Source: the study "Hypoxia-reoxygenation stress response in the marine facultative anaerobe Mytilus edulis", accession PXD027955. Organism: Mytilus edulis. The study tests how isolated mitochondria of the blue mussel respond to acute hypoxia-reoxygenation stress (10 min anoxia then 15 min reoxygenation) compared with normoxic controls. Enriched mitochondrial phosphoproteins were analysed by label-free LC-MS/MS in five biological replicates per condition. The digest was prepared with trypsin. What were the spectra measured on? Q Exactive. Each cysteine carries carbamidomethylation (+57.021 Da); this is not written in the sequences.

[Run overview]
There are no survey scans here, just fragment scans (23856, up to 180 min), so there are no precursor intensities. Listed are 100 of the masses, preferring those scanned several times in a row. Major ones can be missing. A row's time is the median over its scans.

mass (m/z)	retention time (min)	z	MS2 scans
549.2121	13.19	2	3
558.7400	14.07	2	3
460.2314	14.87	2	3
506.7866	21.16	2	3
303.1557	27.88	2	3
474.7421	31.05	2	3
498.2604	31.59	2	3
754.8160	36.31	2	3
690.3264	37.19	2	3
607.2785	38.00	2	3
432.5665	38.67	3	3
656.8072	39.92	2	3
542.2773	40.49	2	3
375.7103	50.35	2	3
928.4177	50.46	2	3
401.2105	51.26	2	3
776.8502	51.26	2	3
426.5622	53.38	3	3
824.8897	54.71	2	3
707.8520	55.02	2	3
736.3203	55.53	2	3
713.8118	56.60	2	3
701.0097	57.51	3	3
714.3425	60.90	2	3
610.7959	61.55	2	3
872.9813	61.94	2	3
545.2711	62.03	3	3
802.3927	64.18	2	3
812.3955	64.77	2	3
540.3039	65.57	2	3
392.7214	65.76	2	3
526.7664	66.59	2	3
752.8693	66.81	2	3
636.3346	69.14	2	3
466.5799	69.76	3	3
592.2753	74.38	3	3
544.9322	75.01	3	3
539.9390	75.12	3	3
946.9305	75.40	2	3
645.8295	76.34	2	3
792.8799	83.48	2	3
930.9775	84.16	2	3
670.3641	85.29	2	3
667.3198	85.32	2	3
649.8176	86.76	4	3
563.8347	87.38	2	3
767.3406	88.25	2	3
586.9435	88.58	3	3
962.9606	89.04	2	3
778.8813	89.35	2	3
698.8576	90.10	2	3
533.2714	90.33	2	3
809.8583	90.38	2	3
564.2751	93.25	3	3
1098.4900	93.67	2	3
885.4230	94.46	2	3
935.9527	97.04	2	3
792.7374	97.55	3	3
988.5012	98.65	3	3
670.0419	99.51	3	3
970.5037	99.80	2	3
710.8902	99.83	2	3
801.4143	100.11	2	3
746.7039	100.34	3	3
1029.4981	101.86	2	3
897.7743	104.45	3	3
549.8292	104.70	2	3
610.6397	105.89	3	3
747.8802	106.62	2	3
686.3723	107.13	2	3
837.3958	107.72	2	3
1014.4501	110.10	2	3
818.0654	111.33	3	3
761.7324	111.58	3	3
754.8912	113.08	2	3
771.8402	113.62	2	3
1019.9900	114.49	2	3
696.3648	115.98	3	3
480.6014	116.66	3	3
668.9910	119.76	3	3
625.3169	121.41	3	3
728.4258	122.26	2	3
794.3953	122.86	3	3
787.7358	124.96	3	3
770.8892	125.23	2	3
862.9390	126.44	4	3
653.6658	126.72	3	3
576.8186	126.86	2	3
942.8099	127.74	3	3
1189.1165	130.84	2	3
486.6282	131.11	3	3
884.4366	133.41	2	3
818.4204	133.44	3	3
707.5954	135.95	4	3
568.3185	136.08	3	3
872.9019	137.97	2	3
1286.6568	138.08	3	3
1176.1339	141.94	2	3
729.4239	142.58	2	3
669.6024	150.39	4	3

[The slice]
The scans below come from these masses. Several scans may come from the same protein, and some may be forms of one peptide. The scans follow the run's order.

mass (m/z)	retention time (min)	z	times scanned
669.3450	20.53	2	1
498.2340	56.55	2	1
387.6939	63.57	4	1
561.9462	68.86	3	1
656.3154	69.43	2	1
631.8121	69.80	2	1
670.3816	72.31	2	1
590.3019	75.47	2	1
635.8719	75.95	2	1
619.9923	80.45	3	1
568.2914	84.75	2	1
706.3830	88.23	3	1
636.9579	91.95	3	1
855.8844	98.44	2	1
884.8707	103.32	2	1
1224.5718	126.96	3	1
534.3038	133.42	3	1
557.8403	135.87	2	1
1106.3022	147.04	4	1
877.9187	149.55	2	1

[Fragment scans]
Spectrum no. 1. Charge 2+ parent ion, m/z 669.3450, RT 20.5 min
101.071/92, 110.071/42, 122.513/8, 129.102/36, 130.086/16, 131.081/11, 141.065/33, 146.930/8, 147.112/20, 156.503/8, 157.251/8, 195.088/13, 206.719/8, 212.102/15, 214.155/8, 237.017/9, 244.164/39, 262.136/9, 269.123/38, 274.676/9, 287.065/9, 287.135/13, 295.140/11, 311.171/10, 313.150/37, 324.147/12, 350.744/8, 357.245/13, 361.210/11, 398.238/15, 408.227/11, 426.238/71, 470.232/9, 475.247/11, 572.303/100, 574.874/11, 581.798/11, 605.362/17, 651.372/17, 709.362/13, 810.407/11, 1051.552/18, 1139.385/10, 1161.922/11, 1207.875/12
Rank 1: GTQLQTHPNVDK
Probability correct: 0.99
From: Coatomer subunit delta (MEDL_67502, A0A8S3VPZ7)
Labelled peaks: immonium Q (101.071), immonium H (110.071), y1-H2O+ (129.102), y1-NH3+ (130.086), a2+ (131.081), b2-H2O+ (141.065), y1+ (147.112), y2+ (262.136), b3-H2O+ (269.123), b3+ (287.135), internal PNV (311.171), y3+ (361.210), y4+ (475.247), y5+ (572.303), y10-NH3++ (581.798), y6+ (709.362), y7+ (810.407), y9+ (1051.552)

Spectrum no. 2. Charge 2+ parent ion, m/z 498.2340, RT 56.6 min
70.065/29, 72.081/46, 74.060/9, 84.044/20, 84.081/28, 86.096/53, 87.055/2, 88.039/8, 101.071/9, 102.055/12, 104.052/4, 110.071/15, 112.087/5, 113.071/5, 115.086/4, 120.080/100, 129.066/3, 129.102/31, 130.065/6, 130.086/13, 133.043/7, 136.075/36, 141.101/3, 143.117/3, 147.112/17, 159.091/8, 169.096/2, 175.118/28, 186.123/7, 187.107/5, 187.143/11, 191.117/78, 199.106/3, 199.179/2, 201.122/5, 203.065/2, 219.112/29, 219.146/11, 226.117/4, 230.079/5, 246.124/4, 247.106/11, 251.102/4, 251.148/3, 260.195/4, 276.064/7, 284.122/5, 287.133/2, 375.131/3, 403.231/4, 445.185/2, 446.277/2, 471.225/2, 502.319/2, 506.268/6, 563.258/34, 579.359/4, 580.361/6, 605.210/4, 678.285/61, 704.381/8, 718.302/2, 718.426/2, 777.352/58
Rank 1: AFVDCVER
Probability correct: 0.99
From: CHCHD3 (MEDL_54323, A0A8S3UF83)
Labelled peaks: immonium V (72.081), immonium E-H2O (84.044), immonium D (88.039), immonium E (102.055), immonium R-NH3 (112.087), immonium F (120.080), immonium C(cam) (133.043), y1+ (175.118), a2+ (191.117), b2+ (219.112), internal DC (276.064), y2-NH3+ (287.133), internal VDC (375.131), y3+ (403.231), y4+ (563.258), y5+ (678.285), y6+ (777.352)

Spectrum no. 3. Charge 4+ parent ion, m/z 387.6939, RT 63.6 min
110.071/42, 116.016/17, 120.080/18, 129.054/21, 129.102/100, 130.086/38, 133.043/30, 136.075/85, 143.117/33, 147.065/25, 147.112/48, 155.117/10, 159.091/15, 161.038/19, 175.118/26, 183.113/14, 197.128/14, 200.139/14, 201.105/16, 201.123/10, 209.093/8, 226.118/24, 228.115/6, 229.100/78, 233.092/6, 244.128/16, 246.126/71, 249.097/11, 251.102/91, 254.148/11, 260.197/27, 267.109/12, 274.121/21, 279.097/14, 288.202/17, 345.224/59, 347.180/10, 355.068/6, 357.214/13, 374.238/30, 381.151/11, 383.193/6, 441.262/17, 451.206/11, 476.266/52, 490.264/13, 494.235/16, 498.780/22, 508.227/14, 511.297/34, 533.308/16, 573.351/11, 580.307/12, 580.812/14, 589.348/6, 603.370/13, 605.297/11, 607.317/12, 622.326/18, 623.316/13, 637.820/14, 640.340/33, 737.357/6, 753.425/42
Rank 1: CLDYDKLEHNLK
Probability correct: 0.99
From: Aconitate hydratase, mitochondrial (MEDL_32490, A0A8S3SJQ9)
Labelled peaks: immonium H (110.071), y1-H2O+ (129.102), y1-NH3+ (130.086), a1+ (133.043), immonium Y (136.075), y1+ (147.112), internal DK (244.128), a2+ (246.126), internal EH-H2O (249.097), internal DY-CO (251.102), y2+ (260.197), internal EH (267.109), b2+ (274.121), internal DY (279.097), y3-NH3+ (357.214), y3+ (374.238), internal EHN (381.151), precursor-H2O++++ (383.193), y7++ (441.262), y8-NH3++ (490.264), internal LEHN (494.235), y8++ (498.780), y4+ (511.297), y9++ (580.307), y9++ iso1 (580.812), y5-H2O+ (622.326), y5-NH3+ (623.316), y10++ (637.820), y5+ (640.340), y6+ (753.425)

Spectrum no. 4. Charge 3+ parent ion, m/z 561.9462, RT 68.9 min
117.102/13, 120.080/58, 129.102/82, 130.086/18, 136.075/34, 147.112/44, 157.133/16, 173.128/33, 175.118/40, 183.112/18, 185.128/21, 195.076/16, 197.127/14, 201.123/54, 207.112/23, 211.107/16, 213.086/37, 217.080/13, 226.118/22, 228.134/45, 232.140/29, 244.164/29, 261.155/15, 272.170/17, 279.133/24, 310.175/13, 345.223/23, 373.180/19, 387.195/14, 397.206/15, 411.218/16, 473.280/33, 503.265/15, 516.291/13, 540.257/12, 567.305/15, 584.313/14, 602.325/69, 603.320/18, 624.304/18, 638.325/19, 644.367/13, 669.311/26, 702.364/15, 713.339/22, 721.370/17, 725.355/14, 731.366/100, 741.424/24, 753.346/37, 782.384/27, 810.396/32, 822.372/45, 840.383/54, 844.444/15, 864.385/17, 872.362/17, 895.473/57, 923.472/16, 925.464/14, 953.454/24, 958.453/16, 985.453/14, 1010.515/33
Rank 1: DTRPPGESLEEQIGR
Probability correct: 0.99
From: NPC1 (MEDL_44549, A0A8S3TDE6)
Labelled peaks: y1+ (175.118), b2+ (217.080), y2+ (232.140), y3+ (345.223), b3+ (373.180), y4+ (473.280), y5-H2O+ (584.313), y5+ (602.325), b6+ (624.304), a7+ (725.355), y6+ (731.366), b7+ (753.346), b8-H2O+ (822.372), b8+ (840.383), y7+ (844.444), a9+ (925.464), b9+ (953.454)

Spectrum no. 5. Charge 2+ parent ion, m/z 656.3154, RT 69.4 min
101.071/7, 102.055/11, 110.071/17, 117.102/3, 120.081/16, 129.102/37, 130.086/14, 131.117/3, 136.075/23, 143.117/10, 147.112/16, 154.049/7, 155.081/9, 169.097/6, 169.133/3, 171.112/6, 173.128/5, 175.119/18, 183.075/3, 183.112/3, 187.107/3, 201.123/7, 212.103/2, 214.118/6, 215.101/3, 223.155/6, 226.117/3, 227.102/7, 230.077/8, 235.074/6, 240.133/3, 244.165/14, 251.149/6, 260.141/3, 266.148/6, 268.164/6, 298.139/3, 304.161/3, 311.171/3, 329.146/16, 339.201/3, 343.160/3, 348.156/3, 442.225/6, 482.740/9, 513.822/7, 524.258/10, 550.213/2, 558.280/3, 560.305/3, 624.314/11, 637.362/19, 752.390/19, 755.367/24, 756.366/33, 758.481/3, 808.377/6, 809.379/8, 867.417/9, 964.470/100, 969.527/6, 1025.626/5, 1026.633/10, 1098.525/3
Rank 1: LSM[Oxidation]PDDSYVLR
Probability correct: 0.99
From: NPC1 (MEDL_44549, A0A8S3TDE6)
Labelled peaks: immonium Y (136.075), a2+ (173.128), y1+ (175.119), b2-H2O+ (183.112), b2+ (201.123), b3+ (348.156), y8++ (482.740), precursor-CH4SO++ (624.314), y5+ (637.362), y6+ (752.390), y7+ (867.417), y8+ (964.470)

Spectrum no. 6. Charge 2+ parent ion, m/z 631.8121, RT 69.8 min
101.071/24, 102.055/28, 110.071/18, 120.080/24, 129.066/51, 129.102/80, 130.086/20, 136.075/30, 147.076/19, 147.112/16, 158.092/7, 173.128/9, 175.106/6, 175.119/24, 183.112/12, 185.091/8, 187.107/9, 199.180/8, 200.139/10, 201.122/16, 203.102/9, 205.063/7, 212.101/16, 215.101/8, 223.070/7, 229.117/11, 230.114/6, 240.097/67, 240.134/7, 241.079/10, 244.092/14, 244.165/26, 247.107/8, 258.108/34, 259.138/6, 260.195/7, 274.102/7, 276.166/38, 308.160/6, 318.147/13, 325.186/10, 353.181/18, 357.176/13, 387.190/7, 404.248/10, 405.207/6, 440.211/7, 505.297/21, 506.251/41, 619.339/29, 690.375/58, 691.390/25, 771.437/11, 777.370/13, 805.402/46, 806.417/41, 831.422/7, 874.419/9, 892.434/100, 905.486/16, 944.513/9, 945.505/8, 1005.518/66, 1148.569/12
Rank 1: EQLSDAITETR
Probability correct: 0.99
From: CHCHD3 (MEDL_54323, A0A8S3UF83)
Labelled peaks: immonium Q (101.071), a1+ (102.055), y1-NH3+ (158.092), internal LS-CO (173.128), y1+ (175.119), internal LS-H2O (183.112), internal LS (201.122), a2+ (230.114), b2-H2O+ (240.097), b2-NH3+ (241.079), b2+ (258.108), y2-NH3+ (259.138), internal SDA (274.102), y2+ (276.166), b3-H2O+ (353.181), y3+ (405.207), b4-H2O+ (440.211), y4+ (506.251), y5+ (619.339), y6+ (690.375), y7+ (805.402), y8-H2O+ (874.419), y8+ (892.434), y9+ (1005.518)

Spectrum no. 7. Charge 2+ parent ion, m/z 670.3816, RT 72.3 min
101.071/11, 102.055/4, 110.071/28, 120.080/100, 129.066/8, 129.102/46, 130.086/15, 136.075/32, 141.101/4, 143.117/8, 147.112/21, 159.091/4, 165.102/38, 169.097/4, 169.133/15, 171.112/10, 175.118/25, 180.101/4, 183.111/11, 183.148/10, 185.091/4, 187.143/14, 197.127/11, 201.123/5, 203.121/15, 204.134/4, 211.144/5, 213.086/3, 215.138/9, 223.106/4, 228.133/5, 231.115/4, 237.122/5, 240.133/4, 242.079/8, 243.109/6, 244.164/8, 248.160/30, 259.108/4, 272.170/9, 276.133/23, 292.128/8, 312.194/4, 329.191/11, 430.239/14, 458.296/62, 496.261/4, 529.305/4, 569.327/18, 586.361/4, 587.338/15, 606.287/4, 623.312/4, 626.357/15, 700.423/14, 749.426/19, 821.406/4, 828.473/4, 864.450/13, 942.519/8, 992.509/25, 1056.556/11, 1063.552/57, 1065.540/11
Rank 1: LGLNNQIEPITK
Probability correct: 0.99
From: DCP1B (MEDL_34978, A0A8S3SN39)
Labelled peaks: immonium Q (101.071), immonium E (102.055), y1-H2O+ (129.102), y1-NH3+ (130.086), a2+ (143.117), y1+ (147.112), b2+ (171.112), y2+ (248.160), internal PIT (312.194), y4+ (458.296), y5-H2O+ (569.327), y5+ (587.338), b6-NH3+ (623.312), y6+ (700.423), y7+ (828.473), b8-H2O+ (864.450), y8+ (942.519), y9+ (1056.556)

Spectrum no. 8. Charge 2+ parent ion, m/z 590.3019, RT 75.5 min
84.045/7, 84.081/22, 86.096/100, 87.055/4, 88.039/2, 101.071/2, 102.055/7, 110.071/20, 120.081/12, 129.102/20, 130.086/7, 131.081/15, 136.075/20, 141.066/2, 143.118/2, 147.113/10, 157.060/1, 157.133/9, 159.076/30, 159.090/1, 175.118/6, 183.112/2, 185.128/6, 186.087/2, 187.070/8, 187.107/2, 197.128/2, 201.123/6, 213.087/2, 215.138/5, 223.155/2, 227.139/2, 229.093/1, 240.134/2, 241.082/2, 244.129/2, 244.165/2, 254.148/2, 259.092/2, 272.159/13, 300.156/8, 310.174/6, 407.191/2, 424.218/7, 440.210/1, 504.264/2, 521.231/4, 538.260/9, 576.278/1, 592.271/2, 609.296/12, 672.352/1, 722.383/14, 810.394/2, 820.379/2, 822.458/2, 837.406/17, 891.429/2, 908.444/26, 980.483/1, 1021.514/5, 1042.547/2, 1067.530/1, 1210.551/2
Rank 1: SAIADLANNYK
Probability correct: 0.99
From: Aconitate hydratase, mitochondrial (MEDL_32490, A0A8S3SJQ9)
Labelled peaks: immonium K-NH3 (84.081), immonium L/I (86.096), immonium N (87.055), immonium D (88.039), y1-H2O+ (129.102), y1-NH3+ (130.086), a2+ (131.081), immonium Y (136.075), b2-H2O+ (141.066), y1+ (147.113), internal AI-CO (157.133), b2+ (159.076), internal AI (185.128), internal AN (186.087), internal AD (187.070), internal NN (229.093), a3+ (244.165), b3-H2O+ (254.148), b3+ (272.159), internal IAD (300.156), y2+ (310.174), y3-NH3+ (407.191), y3+ (424.218), b5-H2O+ (440.210), y4-NH3+ (521.231), y4+ (538.260), y5-NH3+ (592.271), y5+ (609.296), y6+ (722.383), y7-NH3+ (820.379), y7+ (837.406), y8+ (908.444)

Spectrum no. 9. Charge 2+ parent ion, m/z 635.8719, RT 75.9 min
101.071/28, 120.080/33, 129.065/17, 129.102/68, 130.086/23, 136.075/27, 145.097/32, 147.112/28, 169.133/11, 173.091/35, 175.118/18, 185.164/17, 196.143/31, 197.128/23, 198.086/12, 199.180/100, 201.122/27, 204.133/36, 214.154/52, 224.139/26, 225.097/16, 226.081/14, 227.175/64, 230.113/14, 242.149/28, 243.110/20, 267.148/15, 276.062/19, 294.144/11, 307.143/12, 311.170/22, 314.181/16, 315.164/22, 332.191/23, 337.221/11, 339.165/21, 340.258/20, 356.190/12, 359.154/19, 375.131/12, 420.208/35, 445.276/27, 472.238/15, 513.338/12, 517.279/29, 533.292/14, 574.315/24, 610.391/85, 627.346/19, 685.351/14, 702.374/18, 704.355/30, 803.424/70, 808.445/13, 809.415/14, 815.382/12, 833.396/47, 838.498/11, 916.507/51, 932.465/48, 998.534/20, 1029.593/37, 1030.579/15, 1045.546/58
Rank 1: QIILTQELQGK
Probability correct: 0.99
From: Mitochondria-eating protein C-terminal domain-containing protein (MEDL_26482, A0A8S3RVA8)
Labelled peaks: a1+ (101.071), y1-H2O+ (129.102), y1-NH3+ (130.086), y1+ (147.112), y2+ (204.133), a2+ (214.154), b2-H2O+ (224.139), b2+ (242.149), y3-H2O+ (314.181), y3-NH3+ (315.164), y3+ (332.191), b3-H2O+ (337.221), internal IIL (340.258), internal TQE (359.154), y4+ (445.276), internal LTQE (472.238), y5+ (574.315), y6-NH3+ (685.351), y6+ (702.374), y7+ (803.424), y8+ (916.507), y9+ (1029.593)

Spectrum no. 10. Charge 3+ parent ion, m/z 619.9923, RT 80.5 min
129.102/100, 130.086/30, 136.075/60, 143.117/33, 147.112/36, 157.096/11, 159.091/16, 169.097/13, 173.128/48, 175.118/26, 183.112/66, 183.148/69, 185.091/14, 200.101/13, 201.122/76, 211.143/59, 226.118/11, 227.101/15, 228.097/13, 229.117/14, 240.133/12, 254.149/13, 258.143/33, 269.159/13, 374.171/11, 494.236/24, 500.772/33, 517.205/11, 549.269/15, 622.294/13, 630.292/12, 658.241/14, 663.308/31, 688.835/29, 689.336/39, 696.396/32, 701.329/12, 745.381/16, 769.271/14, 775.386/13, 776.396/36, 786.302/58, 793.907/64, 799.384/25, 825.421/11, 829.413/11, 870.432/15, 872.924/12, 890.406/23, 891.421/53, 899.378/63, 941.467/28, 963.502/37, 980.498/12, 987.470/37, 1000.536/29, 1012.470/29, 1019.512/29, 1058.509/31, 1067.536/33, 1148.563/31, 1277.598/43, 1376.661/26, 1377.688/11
Rank 1: LSAPLVEEKDINCLEK
Probability correct: 0.99
From: NPC1 (MEDL_44549, A0A8S3TDE6)
Labelled peaks: y1-H2O+ (129.102), y1-NH3+ (130.086), y1+ (147.112), a2+ (173.128), b2-H2O+ (183.112), b2+ (201.122), b3-H2O+ (254.149), y2-H2O+ (258.143), internal NCLE (517.205), y4+ (549.269), y10-H2O++ (630.292), y5+ (663.308), y11++ (688.835), y11++ iso1 (689.336), y12++ (745.381), y6+ (776.396), y13++ (793.907), y14++ (829.413), y7+ (891.421), y8+ (1019.512), y9+ (1148.563), y10+ (1277.598), y11+ (1376.661)

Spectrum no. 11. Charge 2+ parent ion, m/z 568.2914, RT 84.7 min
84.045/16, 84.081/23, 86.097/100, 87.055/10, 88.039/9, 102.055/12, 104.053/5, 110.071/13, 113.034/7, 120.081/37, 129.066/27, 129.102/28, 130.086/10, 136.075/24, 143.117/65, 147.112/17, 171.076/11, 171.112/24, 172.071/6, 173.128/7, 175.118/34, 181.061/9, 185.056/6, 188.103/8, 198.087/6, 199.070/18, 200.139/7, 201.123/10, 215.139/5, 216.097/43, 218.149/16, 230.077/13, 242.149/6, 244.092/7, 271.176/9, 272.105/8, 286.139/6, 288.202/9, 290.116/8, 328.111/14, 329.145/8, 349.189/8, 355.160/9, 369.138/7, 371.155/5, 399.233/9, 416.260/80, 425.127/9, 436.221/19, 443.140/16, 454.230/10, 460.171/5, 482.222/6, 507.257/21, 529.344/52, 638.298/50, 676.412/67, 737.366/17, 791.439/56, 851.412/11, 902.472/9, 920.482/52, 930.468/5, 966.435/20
Rank 1: TNEDFIGALR
Probability correct: 0.99
From: NPC1 (MEDL_44549, A0A8S3TDE6)
Labelled peaks: immonium E-H2O (84.045), immonium L/I (86.097), immonium N (87.055), immonium D (88.039), immonium E (102.055), immonium F (120.081), internal GA (129.066), internal IG-CO (143.117), internal IG (171.112), y1+ (175.118), a2+ (188.103), b2-H2O+ (198.087), b2-NH3+ (199.070), b2+ (216.097), internal IGA (242.149), internal NE (244.092), y2-NH3+ (271.176), y2+ (288.202), b3-NH3+ (328.111), y4-NH3+ (399.233), y4+ (416.260), b4-NH3+ (443.140), y5+ (529.344), y6+ (676.412), y7+ (791.439), y8-H2O+ (902.472), y8+ (920.482)

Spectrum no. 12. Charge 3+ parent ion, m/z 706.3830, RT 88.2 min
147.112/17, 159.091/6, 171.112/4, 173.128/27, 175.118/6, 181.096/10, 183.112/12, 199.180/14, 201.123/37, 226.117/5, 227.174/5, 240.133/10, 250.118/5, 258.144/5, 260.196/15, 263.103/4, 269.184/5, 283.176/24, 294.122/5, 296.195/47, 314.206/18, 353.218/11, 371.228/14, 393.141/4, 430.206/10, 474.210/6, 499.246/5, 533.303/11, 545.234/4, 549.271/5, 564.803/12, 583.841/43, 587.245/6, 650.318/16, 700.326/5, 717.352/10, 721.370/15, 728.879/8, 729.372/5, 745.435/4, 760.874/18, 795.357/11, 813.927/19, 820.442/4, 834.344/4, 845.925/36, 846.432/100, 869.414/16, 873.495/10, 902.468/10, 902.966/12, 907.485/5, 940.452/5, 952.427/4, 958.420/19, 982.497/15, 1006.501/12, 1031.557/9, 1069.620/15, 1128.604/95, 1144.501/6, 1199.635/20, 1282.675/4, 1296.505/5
Rank 1: ISLLGLSSM[Oxidation]APGKPVTCEIK
Probability correct: 0.99
From: Aconitate hydratase, mitochondrial (MEDL_32490, A0A8S3SJQ9)
Labelled peaks: y1+ (147.112), internal LG (171.112), a2+ (173.128), b2-H2O+ (183.112), internal LL-CO (199.180), b2+ (201.123), internal APG (226.117), internal LL (227.174), internal GLS-H2O (240.133), internal GLS (258.144), y2+ (260.196), internal PGK (283.176), b3-H2O+ (296.195), b3+ (314.206), y3-H2O+ (371.228), internal SSM[Oxidation]A (393.141), y4+ (549.271), y10++ (564.803), internal PVTCE (587.245), y5+ (650.318), internal PVTCEI (700.326), y13++ (717.352), y14++ (760.874), y16-CH4SO++ (813.927), y16++ (845.925), y7+ (846.432), y17++ (902.468), y17++ iso1 (902.966), y9+ (1031.557), y10+ (1128.604), y11+ (1199.635), y12-CH4SO+ (1282.675)

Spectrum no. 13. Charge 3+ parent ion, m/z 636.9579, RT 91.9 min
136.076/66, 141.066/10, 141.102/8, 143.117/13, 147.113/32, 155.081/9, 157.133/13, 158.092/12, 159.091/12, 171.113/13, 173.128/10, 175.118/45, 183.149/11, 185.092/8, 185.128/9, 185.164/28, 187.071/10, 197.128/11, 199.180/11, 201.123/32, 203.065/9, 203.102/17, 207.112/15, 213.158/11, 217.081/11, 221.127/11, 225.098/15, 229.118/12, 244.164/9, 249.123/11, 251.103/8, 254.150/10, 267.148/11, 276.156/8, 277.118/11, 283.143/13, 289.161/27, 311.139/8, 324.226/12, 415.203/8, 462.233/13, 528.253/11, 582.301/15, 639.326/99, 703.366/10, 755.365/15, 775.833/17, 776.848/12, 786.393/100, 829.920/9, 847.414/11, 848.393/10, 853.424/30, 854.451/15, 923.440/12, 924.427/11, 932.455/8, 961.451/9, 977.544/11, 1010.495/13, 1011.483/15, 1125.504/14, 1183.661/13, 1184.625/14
Rank 1: TEKDYFDSHFGPFYR
Probability correct: 0.99
From: NPC1 (MEDL_44549, A0A8S3TDE6)
Labelled peaks: immonium Y (136.076), internal GP (155.081), y1-NH3+ (158.092), y1+ (175.118), internal DS (203.065), a2+ (203.102), internal SH (225.098), y4-NH3++ (283.143), internal YF (311.139), y7++ (462.233), y4+ (582.301), y5+ (639.326), y12++ (775.833), y6+ (786.393), y7+ (923.440), y8+ (1010.495), y9+ (1125.504)

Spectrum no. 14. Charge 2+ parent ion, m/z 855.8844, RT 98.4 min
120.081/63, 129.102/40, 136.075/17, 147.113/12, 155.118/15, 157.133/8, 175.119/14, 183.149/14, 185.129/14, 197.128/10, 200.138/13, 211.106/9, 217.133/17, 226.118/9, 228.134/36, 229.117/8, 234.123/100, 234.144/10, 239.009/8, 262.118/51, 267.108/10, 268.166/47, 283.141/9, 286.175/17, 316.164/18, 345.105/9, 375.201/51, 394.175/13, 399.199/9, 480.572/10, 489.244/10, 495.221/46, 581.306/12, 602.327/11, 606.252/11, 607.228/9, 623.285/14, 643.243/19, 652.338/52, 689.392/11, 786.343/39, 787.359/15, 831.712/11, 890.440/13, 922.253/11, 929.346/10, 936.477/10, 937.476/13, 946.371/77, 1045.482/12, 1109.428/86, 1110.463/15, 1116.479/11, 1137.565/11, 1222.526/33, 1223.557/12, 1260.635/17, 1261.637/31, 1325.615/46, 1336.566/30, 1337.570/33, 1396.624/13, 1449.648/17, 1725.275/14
Rank 1: NFLNLYCYQTCSK
Probability correct: 0.99
From: NPC1 (MEDL_44549, A0A8S3TDE6)
Labelled peaks: immonium F (120.081), y1-H2O+ (129.102), immonium Y (136.075), y1+ (147.113), internal LN-CO (200.138), internal LN (228.134), a2+ (234.123), y2+ (234.144), b2+ (262.118), b3+ (375.201), y3+ (394.175), b4+ (489.244), y4+ (495.221), b5+ (602.327), y5-NH3+ (606.252), y5+ (623.285), y6+ (786.343), y7-NH3+ (929.346), y7+ (946.371), y8+ (1109.428), y9+ (1222.526), y10+ (1336.566), y10+ iso1 (1337.570), y11+ (1449.648)

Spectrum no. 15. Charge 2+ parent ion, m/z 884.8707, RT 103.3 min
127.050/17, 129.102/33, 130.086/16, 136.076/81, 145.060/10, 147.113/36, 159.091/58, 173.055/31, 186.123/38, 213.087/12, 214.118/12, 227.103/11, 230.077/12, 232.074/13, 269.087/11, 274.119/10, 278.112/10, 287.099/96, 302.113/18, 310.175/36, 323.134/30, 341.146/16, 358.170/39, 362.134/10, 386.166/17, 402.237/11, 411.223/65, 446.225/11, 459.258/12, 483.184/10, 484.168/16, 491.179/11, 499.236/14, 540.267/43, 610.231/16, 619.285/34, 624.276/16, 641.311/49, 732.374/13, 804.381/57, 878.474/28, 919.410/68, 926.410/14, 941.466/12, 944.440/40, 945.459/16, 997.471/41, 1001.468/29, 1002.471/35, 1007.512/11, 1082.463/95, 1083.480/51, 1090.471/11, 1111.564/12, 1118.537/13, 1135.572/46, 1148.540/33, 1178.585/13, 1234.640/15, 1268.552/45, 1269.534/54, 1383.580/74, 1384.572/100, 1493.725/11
Rank 1: GDNVDWYDYTETYK
Probability correct: 0.99
From: SLC10A3_5 (MEDL_52496, A0A8S3UCE9)
Labelled peaks: y1-H2O+ (129.102), y1-NH3+ (130.086), immonium Y (136.076), a2+ (145.060), y1+ (147.113), immonium W (159.091), b2+ (173.055), internal NV-CO (186.123), internal NV (214.118), internal DN (230.077), b3-H2O+ (269.087), internal DW-CO (274.119), b3+ (287.099), internal DW (302.113), y2+ (310.175), a4+ (358.170), b4+ (386.166), y3+ (411.223), b5-H2O+ (483.184), b5-NH3+ (484.168), y4+ (540.267), y5-NH3+ (624.276), y5+ (641.311), y6+ (804.381), y7+ (919.410), y8+ (1082.463), y9+ (1268.552), y10+ (1383.580), y10+ iso1 (1384.572)

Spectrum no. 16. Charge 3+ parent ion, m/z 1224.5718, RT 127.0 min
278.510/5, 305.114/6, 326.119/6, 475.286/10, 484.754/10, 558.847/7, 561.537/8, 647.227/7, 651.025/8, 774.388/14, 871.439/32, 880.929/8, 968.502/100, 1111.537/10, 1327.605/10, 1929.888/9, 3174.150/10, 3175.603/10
Rank 1: FKFETPYGDELPANGFDPGEDTFQPPPSDGSALK selected as M+1
Probability correct: 0.50
Other contenders: FKFETPYGDELPAN[Deamidated]GFDPGEDTFQPPPSDGSALK - 0.10; other - 0.40
From: Aconitate hydratase, mitochondrial (MEDL_32490, A0A8S3SJQ9), if the peptide is right
Labelled peaks, taking the likeliest candidate: y5+ (475.286), y10++ (484.754), y8+ (774.388), y9+ (871.439), y10+ (968.502), b11+ (1327.605)

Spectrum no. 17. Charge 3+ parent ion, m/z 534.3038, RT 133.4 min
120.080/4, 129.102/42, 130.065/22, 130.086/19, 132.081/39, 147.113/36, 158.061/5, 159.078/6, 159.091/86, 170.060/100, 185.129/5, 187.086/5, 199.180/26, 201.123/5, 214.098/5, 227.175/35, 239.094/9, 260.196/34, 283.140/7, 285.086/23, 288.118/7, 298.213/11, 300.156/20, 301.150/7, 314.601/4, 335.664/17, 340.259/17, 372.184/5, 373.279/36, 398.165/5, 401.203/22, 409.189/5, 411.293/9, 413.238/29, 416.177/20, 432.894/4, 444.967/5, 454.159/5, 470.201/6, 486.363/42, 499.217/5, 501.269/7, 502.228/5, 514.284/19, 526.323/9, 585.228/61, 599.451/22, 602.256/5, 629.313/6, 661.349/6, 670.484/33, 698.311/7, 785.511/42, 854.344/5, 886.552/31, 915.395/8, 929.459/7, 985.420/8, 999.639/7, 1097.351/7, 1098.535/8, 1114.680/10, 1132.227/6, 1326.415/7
Rank 1: WDGKDITDALILIK
Probability correct: 0.99
From: Aconitate hydratase, mitochondrial (MEDL_32490, A0A8S3SJQ9)
Labelled peaks: y1-H2O+ (129.102), y1-NH3+ (130.086), y1+ (147.113), immonium W (159.091), internal AL (185.129), internal LI-CO (199.180), internal LI (227.175), y2+ (260.196), internal TDA (288.118), internal ALI (298.213), internal DAL (300.156), internal DGK (301.150), internal LIL (340.259), y3+ (373.279), internal ITDA (401.203), internal ALIL (411.293), internal DALI (413.238), internal DGKD (416.177), b4-NH3+ (470.201), y4+ (486.363), b5-NH3+ (585.228), y5+ (599.451), b5+ (602.256), y6+ (670.484), b6-NH3+ (698.311), y7+ (785.511), y8+ (886.552), b9-NH3+ (985.420), y9+ (999.639)

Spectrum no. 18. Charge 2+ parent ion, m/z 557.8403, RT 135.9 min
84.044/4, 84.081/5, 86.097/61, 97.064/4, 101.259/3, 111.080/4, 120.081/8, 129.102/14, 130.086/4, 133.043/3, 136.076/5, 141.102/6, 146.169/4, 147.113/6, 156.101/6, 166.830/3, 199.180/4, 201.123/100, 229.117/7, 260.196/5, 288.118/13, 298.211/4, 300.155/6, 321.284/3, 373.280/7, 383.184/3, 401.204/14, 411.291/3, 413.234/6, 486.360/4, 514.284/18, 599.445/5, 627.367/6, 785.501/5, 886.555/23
Against scan 17, the neutral mass is about 486.22 Da lighter. The peaks in common include scan 17's y1+, y2+, y3+, y4+, y5+, y7+ and y8+.
Rank 1: DITDALILIK
Probability correct: 0.99
From: Aconitate hydratase, mitochondrial (MEDL_32490, A0A8S3SJQ9)
Labelled peaks: immonium K-NH3 (84.081), immonium L/I (86.097), y1-H2O+ (129.102), y1-NH3+ (130.086), y1+ (147.113), a2+ (201.123), b2+ (229.117), y2+ (260.196), internal TDA (288.118), internal ALI (298.211), internal DAL (300.155), y3+ (373.280), internal ITDA (401.204), internal ALIL (411.291), internal DALI (413.234), y4+ (486.360), y5+ (599.445), y7+ (785.501), y8+ (886.555)

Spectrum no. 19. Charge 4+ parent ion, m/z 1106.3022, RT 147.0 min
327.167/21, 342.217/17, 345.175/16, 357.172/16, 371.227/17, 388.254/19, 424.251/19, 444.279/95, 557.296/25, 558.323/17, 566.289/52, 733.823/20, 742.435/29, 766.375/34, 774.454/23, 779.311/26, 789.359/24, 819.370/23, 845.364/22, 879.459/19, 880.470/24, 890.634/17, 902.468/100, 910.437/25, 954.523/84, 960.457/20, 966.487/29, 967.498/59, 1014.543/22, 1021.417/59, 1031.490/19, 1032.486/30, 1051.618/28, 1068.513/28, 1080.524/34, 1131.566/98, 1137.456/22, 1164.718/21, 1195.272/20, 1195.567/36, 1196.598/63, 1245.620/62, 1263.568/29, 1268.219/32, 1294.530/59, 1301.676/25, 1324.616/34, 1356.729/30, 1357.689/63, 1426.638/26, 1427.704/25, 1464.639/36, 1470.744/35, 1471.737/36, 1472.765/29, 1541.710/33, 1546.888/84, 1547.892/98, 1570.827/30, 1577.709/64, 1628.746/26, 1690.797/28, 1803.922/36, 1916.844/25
Rank 1: GLLSADPDCKYDELIEINLSELEPHVNGPFTPDLANPISK selected as M+1
Probability correct: 0.85
Other contenders: other - 0.15
From: Aconitate hydratase, mitochondrial (MEDL_32490, A0A8S3SJQ9)
Labelled peaks: b4+ (371.227), b5-H2O+ (424.251), y4+ (444.279), b6+ (557.296), y5+ (558.323), y7+ (742.435), b14++ (789.359), y17++ (902.468), b16++ (910.437), y9+ (954.523), y19-H2O++ (1014.543), b19++ (1080.524), y21++ (1131.566), y24++ (1301.676), y13+ (1356.729), y25-NH3++ (1357.689), b13+ (1464.639), y14+ (1470.744), y14+ iso1 (1471.737), b14+ (1577.709), b15+ (1690.797), y17+ (1803.922)

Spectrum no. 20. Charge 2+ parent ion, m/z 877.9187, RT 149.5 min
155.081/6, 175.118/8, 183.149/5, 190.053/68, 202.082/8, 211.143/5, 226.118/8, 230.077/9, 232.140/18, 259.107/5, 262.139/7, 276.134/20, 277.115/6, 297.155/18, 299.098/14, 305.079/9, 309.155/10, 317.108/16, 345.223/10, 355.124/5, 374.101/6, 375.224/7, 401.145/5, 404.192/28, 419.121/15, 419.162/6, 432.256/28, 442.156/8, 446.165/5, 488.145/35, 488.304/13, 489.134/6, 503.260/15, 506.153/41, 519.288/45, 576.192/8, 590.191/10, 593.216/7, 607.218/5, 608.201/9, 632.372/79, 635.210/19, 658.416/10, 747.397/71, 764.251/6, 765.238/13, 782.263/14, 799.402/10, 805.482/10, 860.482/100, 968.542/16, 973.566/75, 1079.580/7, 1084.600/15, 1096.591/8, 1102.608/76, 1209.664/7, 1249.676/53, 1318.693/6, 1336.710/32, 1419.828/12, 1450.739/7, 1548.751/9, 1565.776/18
Rank 1: [Acetyl]-M[Oxidation]DNSFEILDLSSLGR
Probability correct: 0.99
From: FUNDC1 (MEDL_69069, A0A8S3VQY7)
Labelled peaks: y1+ (175.118), b1+ (190.053), internal NS (202.082), internal DN (230.077), y2+ (232.140), internal FE-H2O (259.107), internal FE (277.115), internal DNS-H2O (299.098), b2+ (305.079), internal DNS (317.108), y3+ (345.223), b3-CH4SO+ (355.124), b3+ (419.121), y4+ (432.256), b4-CH4SO+ (442.156), b4-H2O+ (488.145), b4+ (506.153), y5+ (519.288), y6+ (632.372), b5-H2O+ (635.210), y7+ (747.397), b6-H2O+ (764.251), b6-NH3+ (765.238), b6+ (782.263), y8+ (860.482), y9+ (973.566), y10-H2O+ (1084.600), y10+ (1102.608), y11+ (1249.676), y12-H2O+ (1318.693), y12+ (1336.710), y13+ (1450.739), y14-NH3+ (1548.751), y14+ (1565.776)

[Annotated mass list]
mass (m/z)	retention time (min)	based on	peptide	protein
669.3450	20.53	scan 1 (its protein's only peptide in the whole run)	GTQLQTHPNVDK	Coatomer subunit delta (A0A8S3VPZ7) (rests on one peptide)
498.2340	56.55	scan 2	AFVDCVER	CHCHD3 (A0A8S3UF83)
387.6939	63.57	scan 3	CLDYDKLEHNLK	Aconitate hydratase, mitochondrial (A0A8S3SJQ9)
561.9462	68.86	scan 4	DTRPPGESLEEQIGR	NPC1 (A0A8S3TDE6)
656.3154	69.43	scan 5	LSM[Oxidation]PDDSYVLR	NPC1 (A0A8S3TDE6)
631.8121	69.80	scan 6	EQLSDAITETR	CHCHD3 (A0A8S3UF83)
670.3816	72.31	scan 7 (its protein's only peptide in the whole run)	LGLNNQIEPITK	DCP1B (A0A8S3SN39) (rests on one peptide)
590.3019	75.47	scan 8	SAIADLANNYK	Aconitate hydratase, mitochondrial (A0A8S3SJQ9)
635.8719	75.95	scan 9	QIILTQELQGK	Mitochondria-eating protein C-terminal domain-containing protein (A0A8S3RVA8)
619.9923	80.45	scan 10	LSAPLVEEKDINCLEK	NPC1 (A0A8S3TDE6)
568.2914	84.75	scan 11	TNEDFIGALR	NPC1 (A0A8S3TDE6)
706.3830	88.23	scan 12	ISLLGLSSM[Oxidation]APGKPVTCEIK	Aconitate hydratase, mitochondrial (A0A8S3SJQ9)
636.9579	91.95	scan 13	TEKDYFDSHFGPFYR	NPC1 (A0A8S3TDE6)
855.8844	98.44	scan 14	NFLNLYCYQTCSK	NPC1 (A0A8S3TDE6)
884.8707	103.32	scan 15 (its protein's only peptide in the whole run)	GDNVDWYDYTETYK	SLC10A3_5 (A0A8S3UCE9) (rests on one peptide)
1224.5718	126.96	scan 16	FKFETPYGDELPANGFDPGEDTFQPPPSDGSALK selected as M+1 (uncertain)	Aconitate hydratase, mitochondrial (A0A8S3SJQ9), if the peptide is right
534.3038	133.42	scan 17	WDGKDITDALILIK	Aconitate hydratase, mitochondrial (A0A8S3SJQ9)
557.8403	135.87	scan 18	DITDALILIK	Aconitate hydratase, mitochondrial (A0A8S3SJQ9)
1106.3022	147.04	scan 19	GLLSADPDCKYDELIEINLSELEPHVNGPFTPDLANPISK selected as M+1	Aconitate hydratase, mitochondrial (A0A8S3SJQ9)
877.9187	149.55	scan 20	[Acetyl]-M[Oxidation]DNSFEILDLSSLGR	FUNDC1 (A0A8S3VQY7)

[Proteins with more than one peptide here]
- Scans 2 and 6: 2 peptides of CHCHD3 (MEDL_54323, A0A8S3UF83). These scans cover residues 50-60 and 146-153 of its 163 residues.
- Scans 3, 8, 12, 17, 18 and 19: 6 peptides of Aconitate hydratase, mitochondrial (MEDL_32490, A0A8S3SJQ9). These scans cover residues 42-53, 240-290, 501-514 and 651-670 of its 707 residues. Scan 16 may belong here too.
- Scans 4, 5, 10, 11, 13 and 14: 6 peptides of NPC1 (MEDL_44549, A0A8S3TDE6). These scans cover residues 124-136, 353-368, 432-446, 761-775, 883-893 and 1060-1069 of its 1317 residues.